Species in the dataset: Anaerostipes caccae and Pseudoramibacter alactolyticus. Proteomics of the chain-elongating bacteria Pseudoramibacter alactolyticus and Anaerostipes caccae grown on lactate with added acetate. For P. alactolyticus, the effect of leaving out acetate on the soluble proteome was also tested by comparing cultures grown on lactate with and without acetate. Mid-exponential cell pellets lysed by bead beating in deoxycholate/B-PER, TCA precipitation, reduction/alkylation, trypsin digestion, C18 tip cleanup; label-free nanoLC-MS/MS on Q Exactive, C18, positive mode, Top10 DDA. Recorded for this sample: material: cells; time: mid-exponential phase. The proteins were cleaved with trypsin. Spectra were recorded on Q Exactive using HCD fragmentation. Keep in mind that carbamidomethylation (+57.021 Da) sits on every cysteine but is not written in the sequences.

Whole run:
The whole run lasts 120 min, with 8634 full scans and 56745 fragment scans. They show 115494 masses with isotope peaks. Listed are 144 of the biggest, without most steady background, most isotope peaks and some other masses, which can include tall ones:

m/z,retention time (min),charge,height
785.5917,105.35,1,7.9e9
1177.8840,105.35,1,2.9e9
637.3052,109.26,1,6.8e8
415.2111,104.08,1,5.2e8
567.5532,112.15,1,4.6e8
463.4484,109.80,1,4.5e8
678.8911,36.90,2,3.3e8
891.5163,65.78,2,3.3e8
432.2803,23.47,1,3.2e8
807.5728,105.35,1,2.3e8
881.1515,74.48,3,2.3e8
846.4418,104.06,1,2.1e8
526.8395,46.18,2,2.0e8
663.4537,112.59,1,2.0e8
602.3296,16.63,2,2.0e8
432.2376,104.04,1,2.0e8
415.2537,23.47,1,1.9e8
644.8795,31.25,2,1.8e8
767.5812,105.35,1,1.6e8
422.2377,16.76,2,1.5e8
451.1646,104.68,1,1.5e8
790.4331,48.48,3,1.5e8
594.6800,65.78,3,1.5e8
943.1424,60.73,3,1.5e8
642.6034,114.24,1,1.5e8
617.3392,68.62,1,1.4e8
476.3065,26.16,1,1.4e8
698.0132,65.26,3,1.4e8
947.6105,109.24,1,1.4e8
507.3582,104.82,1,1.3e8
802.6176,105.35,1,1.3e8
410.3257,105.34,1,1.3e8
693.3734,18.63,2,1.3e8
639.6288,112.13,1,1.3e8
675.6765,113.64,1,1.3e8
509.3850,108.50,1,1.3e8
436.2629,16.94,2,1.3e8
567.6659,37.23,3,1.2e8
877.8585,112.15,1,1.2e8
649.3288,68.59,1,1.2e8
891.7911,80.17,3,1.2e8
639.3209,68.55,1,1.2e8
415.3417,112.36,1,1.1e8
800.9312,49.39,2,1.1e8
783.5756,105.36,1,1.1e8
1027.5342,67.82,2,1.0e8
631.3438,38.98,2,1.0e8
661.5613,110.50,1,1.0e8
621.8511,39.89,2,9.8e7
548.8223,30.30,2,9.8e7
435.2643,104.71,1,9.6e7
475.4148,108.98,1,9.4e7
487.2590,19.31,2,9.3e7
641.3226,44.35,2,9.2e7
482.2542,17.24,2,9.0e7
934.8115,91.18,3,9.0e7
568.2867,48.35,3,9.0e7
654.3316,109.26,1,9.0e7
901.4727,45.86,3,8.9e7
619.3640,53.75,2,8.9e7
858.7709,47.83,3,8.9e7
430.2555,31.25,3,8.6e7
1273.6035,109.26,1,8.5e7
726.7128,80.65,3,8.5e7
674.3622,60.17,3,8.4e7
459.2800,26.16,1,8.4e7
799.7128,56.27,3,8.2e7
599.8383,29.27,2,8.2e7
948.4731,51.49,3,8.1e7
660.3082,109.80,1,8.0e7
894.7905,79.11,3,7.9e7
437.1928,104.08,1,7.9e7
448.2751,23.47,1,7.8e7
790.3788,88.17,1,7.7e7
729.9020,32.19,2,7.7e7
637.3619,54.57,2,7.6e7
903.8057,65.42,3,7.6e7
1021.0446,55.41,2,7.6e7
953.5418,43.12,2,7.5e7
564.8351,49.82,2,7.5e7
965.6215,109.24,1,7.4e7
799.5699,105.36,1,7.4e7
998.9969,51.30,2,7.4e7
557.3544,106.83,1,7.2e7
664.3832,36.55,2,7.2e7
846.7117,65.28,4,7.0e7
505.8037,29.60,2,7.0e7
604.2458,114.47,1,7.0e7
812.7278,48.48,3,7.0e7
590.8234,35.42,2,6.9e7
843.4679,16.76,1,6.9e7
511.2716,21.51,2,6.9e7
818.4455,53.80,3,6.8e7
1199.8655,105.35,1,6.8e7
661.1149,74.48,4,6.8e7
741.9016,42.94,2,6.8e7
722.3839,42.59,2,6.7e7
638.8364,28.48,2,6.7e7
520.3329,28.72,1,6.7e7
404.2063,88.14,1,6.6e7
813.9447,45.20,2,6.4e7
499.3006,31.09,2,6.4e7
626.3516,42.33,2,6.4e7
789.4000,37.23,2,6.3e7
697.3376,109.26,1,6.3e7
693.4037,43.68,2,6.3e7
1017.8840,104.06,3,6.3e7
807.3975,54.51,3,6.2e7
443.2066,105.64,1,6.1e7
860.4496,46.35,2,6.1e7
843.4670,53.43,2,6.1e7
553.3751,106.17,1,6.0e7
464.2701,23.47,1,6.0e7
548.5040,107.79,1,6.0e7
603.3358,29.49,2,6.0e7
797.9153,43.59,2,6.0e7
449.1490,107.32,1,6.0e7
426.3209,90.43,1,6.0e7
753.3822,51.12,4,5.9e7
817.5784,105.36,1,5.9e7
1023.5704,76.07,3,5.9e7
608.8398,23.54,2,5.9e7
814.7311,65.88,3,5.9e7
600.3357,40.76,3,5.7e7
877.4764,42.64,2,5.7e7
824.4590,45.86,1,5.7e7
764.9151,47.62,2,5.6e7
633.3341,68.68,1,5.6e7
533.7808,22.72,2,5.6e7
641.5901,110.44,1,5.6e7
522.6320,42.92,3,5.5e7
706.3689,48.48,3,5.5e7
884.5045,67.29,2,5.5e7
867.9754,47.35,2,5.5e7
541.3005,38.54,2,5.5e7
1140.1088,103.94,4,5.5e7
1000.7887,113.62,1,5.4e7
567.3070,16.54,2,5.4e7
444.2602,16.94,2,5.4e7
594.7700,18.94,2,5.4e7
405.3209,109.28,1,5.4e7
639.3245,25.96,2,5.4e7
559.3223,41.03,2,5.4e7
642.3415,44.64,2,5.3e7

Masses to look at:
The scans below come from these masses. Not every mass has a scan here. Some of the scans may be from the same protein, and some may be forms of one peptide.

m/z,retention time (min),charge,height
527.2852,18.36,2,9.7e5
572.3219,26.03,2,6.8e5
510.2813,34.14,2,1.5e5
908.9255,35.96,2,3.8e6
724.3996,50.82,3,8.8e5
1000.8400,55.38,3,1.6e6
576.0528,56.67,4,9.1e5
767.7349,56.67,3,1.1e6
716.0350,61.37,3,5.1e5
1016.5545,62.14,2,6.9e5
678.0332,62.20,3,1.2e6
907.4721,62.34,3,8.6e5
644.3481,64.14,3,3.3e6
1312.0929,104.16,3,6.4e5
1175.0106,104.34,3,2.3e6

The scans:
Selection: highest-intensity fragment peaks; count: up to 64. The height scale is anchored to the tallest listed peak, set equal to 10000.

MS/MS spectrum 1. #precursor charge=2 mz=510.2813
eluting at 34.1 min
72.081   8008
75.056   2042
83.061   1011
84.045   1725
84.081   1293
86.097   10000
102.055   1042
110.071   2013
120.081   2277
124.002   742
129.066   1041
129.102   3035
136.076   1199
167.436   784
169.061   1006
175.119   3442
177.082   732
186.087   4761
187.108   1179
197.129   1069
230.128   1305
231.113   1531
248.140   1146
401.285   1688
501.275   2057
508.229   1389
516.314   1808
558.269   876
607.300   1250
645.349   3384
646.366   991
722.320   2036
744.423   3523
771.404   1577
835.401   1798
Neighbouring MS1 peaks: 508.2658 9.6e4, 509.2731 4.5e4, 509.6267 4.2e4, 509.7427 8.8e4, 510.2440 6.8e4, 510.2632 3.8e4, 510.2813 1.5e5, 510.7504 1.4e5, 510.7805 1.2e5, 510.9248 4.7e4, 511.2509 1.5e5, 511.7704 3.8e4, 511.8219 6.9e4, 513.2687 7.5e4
Peptide candidates:
1. QFVEDIIR 0.99
From: 4-phosphoerythronate dehydrogenase (pdxB, E6MIG6)
Annotation:
72.081   8008 <immonium V>
75.056   2042 <unassigned>
83.061   1011 <unassigned>
84.045   1725 <immonium E-H2O>
84.081   1293 <unassigned>
86.097   10000 <immonium L/I>
102.055   1042 <immonium E>
110.071   2013 <unassigned>
120.081   2277 <immonium F>
124.002   742 <unassigned>
129.066   1041 <unassigned>
129.102   3035 <unassigned>
136.076   1199 <unassigned>
167.436   784 <unassigned>
169.061   1006 <unassigned>
175.119   3442 <y1>
177.082   732 <unassigned>
186.087   4761 <unassigned>
187.108   1179 <unassigned>
197.129   1069 <unassigned>
230.128   1305 <unassigned>
231.113   1531 <unassigned>
248.140   1146 <a2>
401.285   1688 <y3>
501.275   2057 <precursor-H2O++>
508.229   1389 <unassigned>
516.314   1808 <y4>
558.269   876 <unassigned>
607.300   1250 <unassigned>
645.349   3384 <y5>
646.366   991 <unassigned>
722.320   2036 <unassigned>
744.423   3523 <y6>
771.404   1577 <unassigned>
835.401   1798 <unassigned>

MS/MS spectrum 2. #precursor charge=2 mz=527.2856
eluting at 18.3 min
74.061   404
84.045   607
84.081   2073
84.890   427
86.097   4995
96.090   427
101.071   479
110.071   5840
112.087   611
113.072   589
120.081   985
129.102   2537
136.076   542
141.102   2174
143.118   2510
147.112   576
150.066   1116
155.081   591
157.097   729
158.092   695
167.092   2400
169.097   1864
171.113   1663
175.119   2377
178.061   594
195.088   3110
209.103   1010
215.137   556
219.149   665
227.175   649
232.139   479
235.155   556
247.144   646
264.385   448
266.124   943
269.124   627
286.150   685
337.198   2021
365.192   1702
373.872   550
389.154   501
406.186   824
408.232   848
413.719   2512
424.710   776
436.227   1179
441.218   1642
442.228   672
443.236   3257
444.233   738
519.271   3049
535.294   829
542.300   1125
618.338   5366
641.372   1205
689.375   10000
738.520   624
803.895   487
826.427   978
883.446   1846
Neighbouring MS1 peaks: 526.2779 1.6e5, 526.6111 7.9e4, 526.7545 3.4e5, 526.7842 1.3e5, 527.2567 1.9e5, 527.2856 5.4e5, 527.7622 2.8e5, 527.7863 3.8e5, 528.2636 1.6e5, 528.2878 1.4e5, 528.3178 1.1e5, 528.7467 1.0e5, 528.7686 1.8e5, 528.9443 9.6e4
Peptide candidates:
1. GLGHAVLCAR 0.99
From: UTP--glucose-1-phosphate uridylyltransferase (galU, E6MIH4)
Annotation:
74.061   404 <unassigned>
84.045   607 <unassigned>
84.081   2073 <unassigned>
84.890   427 <unassigned>
86.097   4995 <immonium L/I>
96.090   427 <unassigned>
101.071   479 <unassigned>
110.071   5840 <immonium H>
112.087   611 <immonium R-NH3>
113.072   589 <unassigned>
120.081   985 <unassigned>
129.102   2537 <unassigned>
136.076   542 <unassigned>
141.102   2174 <unassigned>
143.118   2510 <a2>
147.112   576 <unassigned>
150.066   1116 <unassigned>
155.081   591 <unassigned>
157.097   729 <unassigned>
158.092   695 <y1-NH3>
167.092   2400 <int GH-CO>
169.097   1864 <unassigned>
171.113   1663 <b2>
175.119   2377 <y1>
178.061   594 <unassigned>
195.088   3110 <int GH>
209.103   1010 <int HA>
215.137   556 <unassigned>
219.149   665 <unassigned>
227.175   649 <unassigned>
232.139   479 <unassigned>
235.155   556 <unassigned>
247.144   646 <unassigned>
264.385   448 <unassigned>
266.124   943 <int GHA>
269.124   627 <unassigned>
286.150   685 <unassigned>
337.198   2021 <a4>
365.192   1702 <b4>
373.872   550 <unassigned>
389.154   501 <y3-NH3>
406.186   824 <y3>
408.232   848 <a5>
413.719   2512 <y7++>
424.710   776 <unassigned>
436.227   1179 <b5>
441.218   1642 <unassigned>
442.228   672 <y8++>
443.236   3257 <unassigned>
444.233   738 <unassigned>
519.271   3049 <y4>
535.294   829 <b6>
542.300   1125 <unassigned>
618.338   5366 <y5>
641.372   1205 <unassigned>
689.375   10000 <y6>
738.520   624 <unassigned>
803.895   487 <unassigned>
826.427   978 <y7>
883.446   1846 <y8>

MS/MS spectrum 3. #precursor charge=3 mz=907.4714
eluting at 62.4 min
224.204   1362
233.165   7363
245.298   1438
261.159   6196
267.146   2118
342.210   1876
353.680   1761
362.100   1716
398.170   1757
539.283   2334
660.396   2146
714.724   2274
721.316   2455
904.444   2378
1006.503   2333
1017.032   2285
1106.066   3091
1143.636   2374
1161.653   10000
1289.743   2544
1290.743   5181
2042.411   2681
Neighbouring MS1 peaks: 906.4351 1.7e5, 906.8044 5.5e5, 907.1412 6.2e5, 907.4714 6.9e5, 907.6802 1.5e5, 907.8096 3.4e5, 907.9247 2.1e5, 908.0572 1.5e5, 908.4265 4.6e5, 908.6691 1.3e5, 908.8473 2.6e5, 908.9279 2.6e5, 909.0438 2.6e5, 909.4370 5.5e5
Peptide candidates:
1. IFFTAEYDEEALKPLYQIGEITK via the M+2 peak 0.60
From: 4-phosphoerythronate dehydrogenase (pdxB, E6MIG6), if the peptide is right
Annotation:
224.204   1362 <unassigned>
233.165   7363 <a2>
245.298   1438 <unassigned>
261.159   6196 <b2>
267.146   2118 <unassigned>
342.210   1876 <unassigned>
353.680   1761 <unassigned>
362.100   1716 <unassigned>
398.170   1757 <unassigned>
539.283   2334 <unassigned>
660.396   2146 <y6>
714.724   2274 <unassigned>
721.316   2455 <unassigned>
904.444   2378 <unassigned>
1006.503   2333 <unassigned>
1017.032   2285 <unassigned>
1106.066   3091 <b19-H2O++>
1143.636   2374 <y10-H2O>
1161.653   10000 <y10>
1289.743   2544 <y11>
1290.743   5181 <y11 isotope>
2042.411   2681 <unassigned>

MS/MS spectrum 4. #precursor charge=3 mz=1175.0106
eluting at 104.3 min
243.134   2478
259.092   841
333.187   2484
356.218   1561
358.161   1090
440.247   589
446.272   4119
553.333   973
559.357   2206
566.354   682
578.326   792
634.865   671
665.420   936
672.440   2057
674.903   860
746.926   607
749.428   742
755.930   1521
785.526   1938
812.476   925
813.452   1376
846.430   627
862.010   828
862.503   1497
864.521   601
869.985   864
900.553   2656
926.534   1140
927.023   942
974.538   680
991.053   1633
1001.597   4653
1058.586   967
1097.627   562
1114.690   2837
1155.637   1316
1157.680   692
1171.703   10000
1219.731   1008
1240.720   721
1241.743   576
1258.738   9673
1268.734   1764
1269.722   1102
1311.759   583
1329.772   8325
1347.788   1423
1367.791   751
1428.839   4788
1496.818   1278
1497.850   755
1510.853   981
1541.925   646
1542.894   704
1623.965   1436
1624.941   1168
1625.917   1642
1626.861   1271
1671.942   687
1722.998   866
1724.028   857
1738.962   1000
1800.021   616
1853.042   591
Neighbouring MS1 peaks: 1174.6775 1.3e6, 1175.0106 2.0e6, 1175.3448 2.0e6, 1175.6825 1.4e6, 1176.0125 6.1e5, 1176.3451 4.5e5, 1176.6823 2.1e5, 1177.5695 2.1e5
Peptide candidates:
1. EILPIVDKPTIQYIVEEIVASGITDILIITGR via the M+1 peak 0.98
From: UTP--glucose-1-phosphate uridylyltransferase (galU, E6MIH4)
Annotation:
243.134   2478 <b2>
259.092   841 <int EE>
333.187   2484 <y3>
356.218   1561 <b3>
358.161   1090 <int VEE>
440.247   589 <int VDKP>
446.272   4119 <y4>
553.333   973 <int PIVDK>
559.357   2206 <y5>
566.354   682 <b5>
578.326   792 <unassigned>
634.865   671 <unassigned>
665.420   936 <b6>
672.440   2057 <y6>
674.903   860 <unassigned>
746.926   607 <b13-H2O++>
749.428   742 <unassigned>
755.930   1521 <b13++>
785.526   1938 <y7>
812.476   925 <b14++>
813.452   1376 <unassigned>
846.430   627 <unassigned>
862.010   828 <b15++>
862.503   1497 <unassigned>
864.521   601 <unassigned>
869.985   864 <unassigned>
900.553   2656 <y8>
926.534   1140 <b16++>
927.023   942 <unassigned>
974.538   680 <unassigned>
991.053   1633 <b17++>
1001.597   4653 <y9>
1058.586   967 <unassigned>
1097.627   562 <unassigned>
1114.690   2837 <y10>
1155.637   1316 <unassigned>
1157.680   692 <unassigned>
1171.703   10000 <y11>
1219.731   1008 <b11>
1240.720   721 <y12-H2O>
1241.743   576 <unassigned>
1258.738   9673 <y12>
1268.734   1764 <unassigned>
1269.722   1102 <unassigned>
1311.759   583 <unassigned>
1329.772   8325 <y13>
1347.788   1423 <b12>
1367.791   751 <unassigned>
1428.839   4788 <y14>
1496.818   1278 <unassigned>
1497.850   755 <unassigned>
1510.853   981 <b13>
1541.925   646 <y15>
1542.894   704 <unassigned>
1623.965   1436 <unassigned>
1624.941   1168 <unassigned>
1625.917   1642 <unassigned>
1626.861   1271 <unassigned>
1671.942   687 <unassigned>
1722.998   866 <b15>
1724.028   857 <unassigned>
1738.962   1000 <unassigned>
1800.021   616 <y17>
1853.042   591 <unassigned>

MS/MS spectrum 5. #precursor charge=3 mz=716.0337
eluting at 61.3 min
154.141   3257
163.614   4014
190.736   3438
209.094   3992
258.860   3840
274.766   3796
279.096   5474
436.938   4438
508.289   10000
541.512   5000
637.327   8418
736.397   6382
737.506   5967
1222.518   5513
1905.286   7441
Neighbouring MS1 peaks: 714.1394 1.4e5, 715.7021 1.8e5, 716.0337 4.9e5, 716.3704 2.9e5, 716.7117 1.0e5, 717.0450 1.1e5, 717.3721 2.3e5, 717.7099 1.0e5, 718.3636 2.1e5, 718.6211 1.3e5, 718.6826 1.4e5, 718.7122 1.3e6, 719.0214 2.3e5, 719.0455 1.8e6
Peptide candidates:
1. YDVGDKLGFLEATVEYGLR via the M+1 peak 0.60
From: UTP--glucose-1-phosphate uridylyltransferase (galU, E6MIH4), if the peptide is right
Annotation:
154.141   3257 <unassigned>
163.614   4014 <unassigned>
190.736   3438 <unassigned>
209.094   3992 <unassigned>
258.860   3840 <unassigned>
274.766   3796 <unassigned>
279.096   5474 <b2>
436.938   4438 <unassigned>
508.289   10000 <y4>
541.512   5000 <unassigned>
637.327   8418 <y5>
736.397   6382 <y6>
737.506   5967 <unassigned>
1222.518   5513 <unassigned>
1905.286   7441 <unassigned>

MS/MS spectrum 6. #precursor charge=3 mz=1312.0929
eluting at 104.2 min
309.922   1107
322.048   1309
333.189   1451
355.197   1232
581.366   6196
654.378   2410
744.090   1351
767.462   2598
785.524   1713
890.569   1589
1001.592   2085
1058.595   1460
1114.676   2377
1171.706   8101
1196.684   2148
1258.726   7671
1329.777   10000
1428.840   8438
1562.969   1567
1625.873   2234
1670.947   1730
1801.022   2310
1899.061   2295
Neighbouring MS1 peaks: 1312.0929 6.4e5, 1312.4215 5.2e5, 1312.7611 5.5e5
Peptide candidates:
1. SVPKEILPIVDKPTIQYIVEEIVASGITDILIITGR via the M+1 peak 0.90
From: UTP--glucose-1-phosphate uridylyltransferase (galU, E6MIH4)
Annotation:
309.922   1107 <unassigned>
322.048   1309 <unassigned>
333.189   1451 <y3>
355.197   1232 <int PKE>
581.366   6196 <int PKEIL>
654.378   2410 <b6>
744.090   1351 <unassigned>
767.462   2598 <b7>
785.524   1713 <y7>
890.569   1589 <unassigned>
1001.592   2085 <y9>
1058.595   1460 <unassigned>
1114.676   2377 <y10>
1171.706   8101 <y11>
1196.684   2148 <b21++>
1258.726   7671 <y12>
1329.777   10000 <y13>
1428.840   8438 <y14>
1562.969   1567 <unassigned>
1625.873   2234 <unassigned>
1670.947   1730 <y16>
1801.022   2310 <b33++>
1899.061   2295 <y18>

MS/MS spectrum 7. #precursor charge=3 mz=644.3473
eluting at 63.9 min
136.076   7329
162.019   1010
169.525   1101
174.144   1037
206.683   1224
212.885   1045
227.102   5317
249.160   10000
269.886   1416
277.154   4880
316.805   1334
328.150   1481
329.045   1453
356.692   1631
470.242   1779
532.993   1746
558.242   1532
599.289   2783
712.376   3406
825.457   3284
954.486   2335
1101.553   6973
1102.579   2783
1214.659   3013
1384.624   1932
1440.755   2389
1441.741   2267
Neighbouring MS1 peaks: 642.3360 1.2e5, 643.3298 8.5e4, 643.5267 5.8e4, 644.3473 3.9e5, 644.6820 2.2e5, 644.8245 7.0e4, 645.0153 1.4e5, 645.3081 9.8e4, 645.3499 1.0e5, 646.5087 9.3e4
Peptide candidates:
1. YIITPEIFEILEHTGR 0.99
From: UTP--glucose-1-phosphate uridylyltransferase (galU, E6MIH4)
Annotation:
136.076   7329 <immonium Y>
162.019   1010 <unassigned>
169.525   1101 <unassigned>
174.144   1037 <unassigned>
206.683   1224 <unassigned>
212.885   1045 <unassigned>
227.102   5317 <int PE>
249.160   10000 <a2>
269.886   1416 <unassigned>
277.154   4880 <b2>
316.805   1334 <unassigned>
328.150   1481 <int TPE>
329.045   1453 <unassigned>
356.692   1631 <y6++>
470.242   1779 <y4>
532.993   1746 <unassigned>
558.242   1532 <unassigned>
599.289   2783 <y5>
712.376   3406 <y6>
825.457   3284 <y7>
954.486   2335 <y8>
1101.553   6973 <y9>
1102.579   2783 <unassigned>
1214.659   3013 <y10>
1384.624   1932 <unassigned>
1440.755   2389 <y12>
1441.741   2267 <unassigned>

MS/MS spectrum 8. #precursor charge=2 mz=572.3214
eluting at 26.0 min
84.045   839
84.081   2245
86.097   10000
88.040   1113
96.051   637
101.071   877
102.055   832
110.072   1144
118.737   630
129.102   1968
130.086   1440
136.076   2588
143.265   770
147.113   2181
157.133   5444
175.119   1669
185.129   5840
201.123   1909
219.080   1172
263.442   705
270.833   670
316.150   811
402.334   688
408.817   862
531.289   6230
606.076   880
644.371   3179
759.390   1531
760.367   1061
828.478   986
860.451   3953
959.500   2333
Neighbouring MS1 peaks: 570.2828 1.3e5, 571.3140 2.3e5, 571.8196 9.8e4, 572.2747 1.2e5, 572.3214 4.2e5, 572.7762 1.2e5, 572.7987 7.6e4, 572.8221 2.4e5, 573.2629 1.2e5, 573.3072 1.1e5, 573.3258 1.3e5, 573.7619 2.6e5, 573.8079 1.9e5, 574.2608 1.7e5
Peptide candidates:
1. ALVTDIPGTTR 0.99
From: tRNA modification GTPase MnmE (mnmE, E6MIM0)
Annotation:
84.045   839 <unassigned>
84.081   2245 <unassigned>
86.097   10000 <immonium L/I>
88.040   1113 <immonium D>
96.051   637 <unassigned>
101.071   877 <unassigned>
102.055   832 <unassigned>
110.072   1144 <unassigned>
118.737   630 <unassigned>
129.102   1968 <unassigned>
130.086   1440 <unassigned>
136.076   2588 <unassigned>
143.265   770 <unassigned>
147.113   2181 <unassigned>
157.133   5444 <a2>
175.119   1669 <y1>
185.129   5840 <b2>
201.123   1909 <int VT>
219.080   1172 <unassigned>
263.442   705 <unassigned>
270.833   670 <unassigned>
316.150   811 <int VTD>
402.334   688 <unassigned>
408.817   862 <unassigned>
531.289   6230 <y5>
606.076   880 <unassigned>
644.371   3179 <y6>
759.390   1531 <y7>
760.367   1061 <unassigned>
828.478   986 <unassigned>
860.451   3953 <y8>
959.500   2333 <y9>

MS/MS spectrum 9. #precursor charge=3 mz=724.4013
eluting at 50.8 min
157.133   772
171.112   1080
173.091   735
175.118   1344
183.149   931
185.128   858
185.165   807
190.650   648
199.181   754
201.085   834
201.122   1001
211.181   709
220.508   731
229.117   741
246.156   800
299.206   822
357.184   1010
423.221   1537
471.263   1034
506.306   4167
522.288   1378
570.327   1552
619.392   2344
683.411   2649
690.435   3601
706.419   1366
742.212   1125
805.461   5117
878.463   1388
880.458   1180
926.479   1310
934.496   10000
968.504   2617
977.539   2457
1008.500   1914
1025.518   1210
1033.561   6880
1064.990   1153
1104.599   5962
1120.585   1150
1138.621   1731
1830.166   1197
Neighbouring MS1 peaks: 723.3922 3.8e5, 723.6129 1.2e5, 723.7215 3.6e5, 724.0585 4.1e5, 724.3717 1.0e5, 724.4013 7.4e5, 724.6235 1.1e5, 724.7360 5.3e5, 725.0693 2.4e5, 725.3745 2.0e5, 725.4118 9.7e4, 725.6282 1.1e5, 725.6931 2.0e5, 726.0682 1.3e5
Peptide candidates:
1. GKDVAVIGGGNVAVEDAIFLAR 0.99
From: Thioredoxin reductase (trxB, E6MEP7)
Annotation:
157.133   772 <int AI-CO>
171.112   1080 <int VA>
173.091   735 <unassigned>
175.118   1344 <y1>
183.149   931 <unassigned>
185.128   858 <int AI>
185.165   807 <unassigned>
190.650   648 <unassigned>
199.181   754 <unassigned>
201.085   834 <unassigned>
201.122   1001 <int VE-CO>
211.181   709 <unassigned>
220.508   731 <unassigned>
229.117   741 <int VE>
246.156   800 <y2>
299.206   822 <unassigned>
357.184   1010 <unassigned>
423.221   1537 <unassigned>
471.263   1034 <b5>
506.306   4167 <y4>
522.288   1378 <unassigned>
570.327   1552 <b6>
619.392   2344 <y5>
683.411   2649 <b7>
690.435   3601 <y6>
706.419   1366 <unassigned>
742.212   1125 <unassigned>
805.461   5117 <y7>
878.463   1388 <unassigned>
880.458   1180 <unassigned>
926.479   1310 <unassigned>
934.496   10000 <y8>
968.504   2617 <b11>
977.539   2457 <unassigned>
1008.500   1914 <unassigned>
1025.518   1210 <unassigned>
1033.561   6880 <y9>
1064.990   1153 <unassigned>
1104.599   5962 <y10>
1120.585   1150 <unassigned>
1138.621   1731 <b13>
1830.166   1197 <unassigned>

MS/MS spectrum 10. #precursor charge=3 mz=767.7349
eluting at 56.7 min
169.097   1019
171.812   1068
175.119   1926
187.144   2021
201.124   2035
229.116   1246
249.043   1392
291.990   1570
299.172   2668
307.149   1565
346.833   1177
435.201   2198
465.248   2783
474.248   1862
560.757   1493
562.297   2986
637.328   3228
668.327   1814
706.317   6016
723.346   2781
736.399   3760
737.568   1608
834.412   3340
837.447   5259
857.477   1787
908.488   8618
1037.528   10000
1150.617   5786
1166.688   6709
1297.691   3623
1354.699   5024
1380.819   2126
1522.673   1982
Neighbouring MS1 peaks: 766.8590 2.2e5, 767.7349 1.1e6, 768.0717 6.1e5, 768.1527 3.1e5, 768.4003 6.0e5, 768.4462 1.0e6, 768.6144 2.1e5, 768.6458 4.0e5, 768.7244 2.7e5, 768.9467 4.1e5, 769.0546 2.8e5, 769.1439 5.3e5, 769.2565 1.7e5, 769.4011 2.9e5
Peptide candidates:
1. RYDVGDKLGFLEATVEYGLR 0.99
From: UTP--glucose-1-phosphate uridylyltransferase (galU, E6MIH4)
Annotation:
169.097   1019 <unassigned>
171.812   1068 <unassigned>
175.119   1926 <y1>
187.144   2021 <unassigned>
201.124   2035 <int TV>
229.116   1246 <int VE>
249.043   1392 <unassigned>
291.990   1570 <unassigned>
299.172   2668 <unassigned>
307.149   1565 <unassigned>
346.833   1177 <unassigned>
435.201   2198 <b3>
465.248   2783 <b8-H2O++>
474.248   1862 <b8++>
560.757   1493 <unassigned>
562.297   2986 <unassigned>
637.328   3228 <y5>
668.327   1814 <unassigned>
706.317   6016 <b6>
723.346   2781 <unassigned>
736.399   3760 <y6>
737.568   1608 <unassigned>
834.412   3340 <b7>
837.447   5259 <y7>
857.477   1787 <unassigned>
908.488   8618 <y8>
1037.528   10000 <y9>
1150.617   5786 <y10>
1166.688   6709 <unassigned>
1297.691   3623 <y11>
1354.699   5024 <y12>
1380.819   2126 <unassigned>
1522.673   1982 <unassigned>

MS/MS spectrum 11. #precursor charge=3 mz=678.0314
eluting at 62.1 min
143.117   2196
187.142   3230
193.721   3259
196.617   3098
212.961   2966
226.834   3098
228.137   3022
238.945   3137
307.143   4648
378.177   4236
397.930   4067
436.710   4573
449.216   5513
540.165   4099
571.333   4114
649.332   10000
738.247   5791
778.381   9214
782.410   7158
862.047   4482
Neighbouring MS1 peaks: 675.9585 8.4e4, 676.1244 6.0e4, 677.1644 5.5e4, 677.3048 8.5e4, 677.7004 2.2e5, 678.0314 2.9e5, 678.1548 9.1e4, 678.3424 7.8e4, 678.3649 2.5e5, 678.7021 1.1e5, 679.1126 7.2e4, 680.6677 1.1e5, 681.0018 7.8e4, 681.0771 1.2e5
Peptide candidates:
1. LGTNALLVQETIESLAACK via the M+1 peak 0.85
From: phosphoenolpyruvate--glycerone phosphotransferase (HMP0721_0975, E6MG42)
Annotation:
143.117   2196 <a2>
187.142   3230 <unassigned>
193.721   3259 <unassigned>
196.617   3098 <unassigned>
212.961   2966 <unassigned>
226.834   3098 <unassigned>
228.137   3022 <unassigned>
238.945   3137 <unassigned>
307.143   4648 <y2>
378.177   4236 <y3>
397.930   4067 <unassigned>
436.710   4573 <unassigned>
449.216   5513 <y4>
540.165   4099 <unassigned>
571.333   4114 <unassigned>
649.332   10000 <y6>
738.247   5791 <unassigned>
778.381   9214 <y7>
782.410   7158 <unassigned>
862.047   4482 <unassigned>

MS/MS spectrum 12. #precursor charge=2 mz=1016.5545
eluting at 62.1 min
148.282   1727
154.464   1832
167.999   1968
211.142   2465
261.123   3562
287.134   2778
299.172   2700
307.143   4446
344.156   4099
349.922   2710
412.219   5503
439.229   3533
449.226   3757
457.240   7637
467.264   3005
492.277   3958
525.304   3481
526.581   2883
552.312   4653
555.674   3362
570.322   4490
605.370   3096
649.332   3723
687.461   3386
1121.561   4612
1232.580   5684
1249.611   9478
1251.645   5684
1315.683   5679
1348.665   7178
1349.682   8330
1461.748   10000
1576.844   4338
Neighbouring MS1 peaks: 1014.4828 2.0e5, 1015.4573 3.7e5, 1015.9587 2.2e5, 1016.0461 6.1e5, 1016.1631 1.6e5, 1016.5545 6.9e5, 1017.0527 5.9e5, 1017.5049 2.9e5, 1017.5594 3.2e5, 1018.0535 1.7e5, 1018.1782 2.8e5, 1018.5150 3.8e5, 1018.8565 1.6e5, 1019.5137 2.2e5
Peptide candidates:
1. LGTNALLVQETIESLAACK via the M+1 peak 0.90
From: phosphoenolpyruvate--glycerone phosphotransferase (HMP0721_0975, E6MG42)
Annotation:
148.282   1727 <unassigned>
154.464   1832 <unassigned>
167.999   1968 <unassigned>
211.142   2465 <unassigned>
261.123   3562 <unassigned>
287.134   2778 <int TNA>
299.172   2700 <int NAL>
307.143   4446 <y2>
344.156   4099 <int GTNA>
349.922   2710 <unassigned>
412.219   5503 <unassigned>
439.229   3533 <b5-H2O>
449.226   3757 <y4>
457.240   7637 <b5>
467.264   3005 <unassigned>
492.277   3958 <unassigned>
525.304   3481 <unassigned>
526.581   2883 <unassigned>
552.312   4653 <b6-H2O>
555.674   3362 <unassigned>
570.322   4490 <b6>
605.370   3096 <unassigned>
649.332   3723 <y6>
687.461   3386 <unassigned>
1121.561   4612 <y10>
1232.580   5684 <y11-NH3>
1249.611   9478 <y11>
1251.645   5684 <unassigned>
1315.683   5679 <unassigned>
1348.665   7178 <y12>
1349.682   8330 <unassigned>
1461.748   10000 <y13>
1576.844   4338 <unassigned>

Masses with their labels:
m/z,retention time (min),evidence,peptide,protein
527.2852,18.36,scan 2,GLGHAVLCAR,galU
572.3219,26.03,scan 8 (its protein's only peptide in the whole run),ALVTDIPGTTR,mnmE (rests on one peptide)
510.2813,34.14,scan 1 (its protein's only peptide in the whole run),QFVEDIIR,pdxB (rests on one peptide)
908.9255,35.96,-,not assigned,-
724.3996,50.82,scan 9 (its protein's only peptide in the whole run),GKDVAVIGGGNVAVEDAIFLAR,trxB (rests on one peptide)
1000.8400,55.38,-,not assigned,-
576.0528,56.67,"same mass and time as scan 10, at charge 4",RYDVGDKLGFLEATVEYGLR,galU
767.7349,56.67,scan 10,RYDVGDKLGFLEATVEYGLR,galU
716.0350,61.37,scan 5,YDVGDKLGFLEATVEYGLR via the M+1 peak (uncertain),"galU, if the peptide is right"
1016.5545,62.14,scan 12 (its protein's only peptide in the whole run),LGTNALLVQETIESLAACK via the M+1 peak,phosphoenolpyruvate--glycerone phosphotransferase (E6MG42) (rests on one peptide)
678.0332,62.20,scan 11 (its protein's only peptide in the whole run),LGTNALLVQETIESLAACK via the M+1 peak,phosphoenolpyruvate--glycerone phosphotransferase (E6MG42) (rests on one peptide)
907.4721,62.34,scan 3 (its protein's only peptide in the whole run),IFFTAEYDEEALKPLYQIGEITK via the M+2 peak (uncertain),"pdxB, if the peptide is right (rests on one peptide)"
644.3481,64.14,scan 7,YIITPEIFEILEHTGR,galU
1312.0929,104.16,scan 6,SVPKEILPIVDKPTIQYIVEEIVASGITDILIITGR via the M+1 peak,galU
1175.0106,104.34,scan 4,EILPIVDKPTIQYIVEEIVASGITDILIITGR via the M+1 peak,galU

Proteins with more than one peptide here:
- Scans 2, 4, 6, 7 and 10: 5 peptides of UTP--glucose-1-phosphate uridylyltransferase (galU, E6MIH4). These scans cover residues 25-60, 110-119, 209-224 and 254-273 of its 290 residues. Scan 5 may belong here too.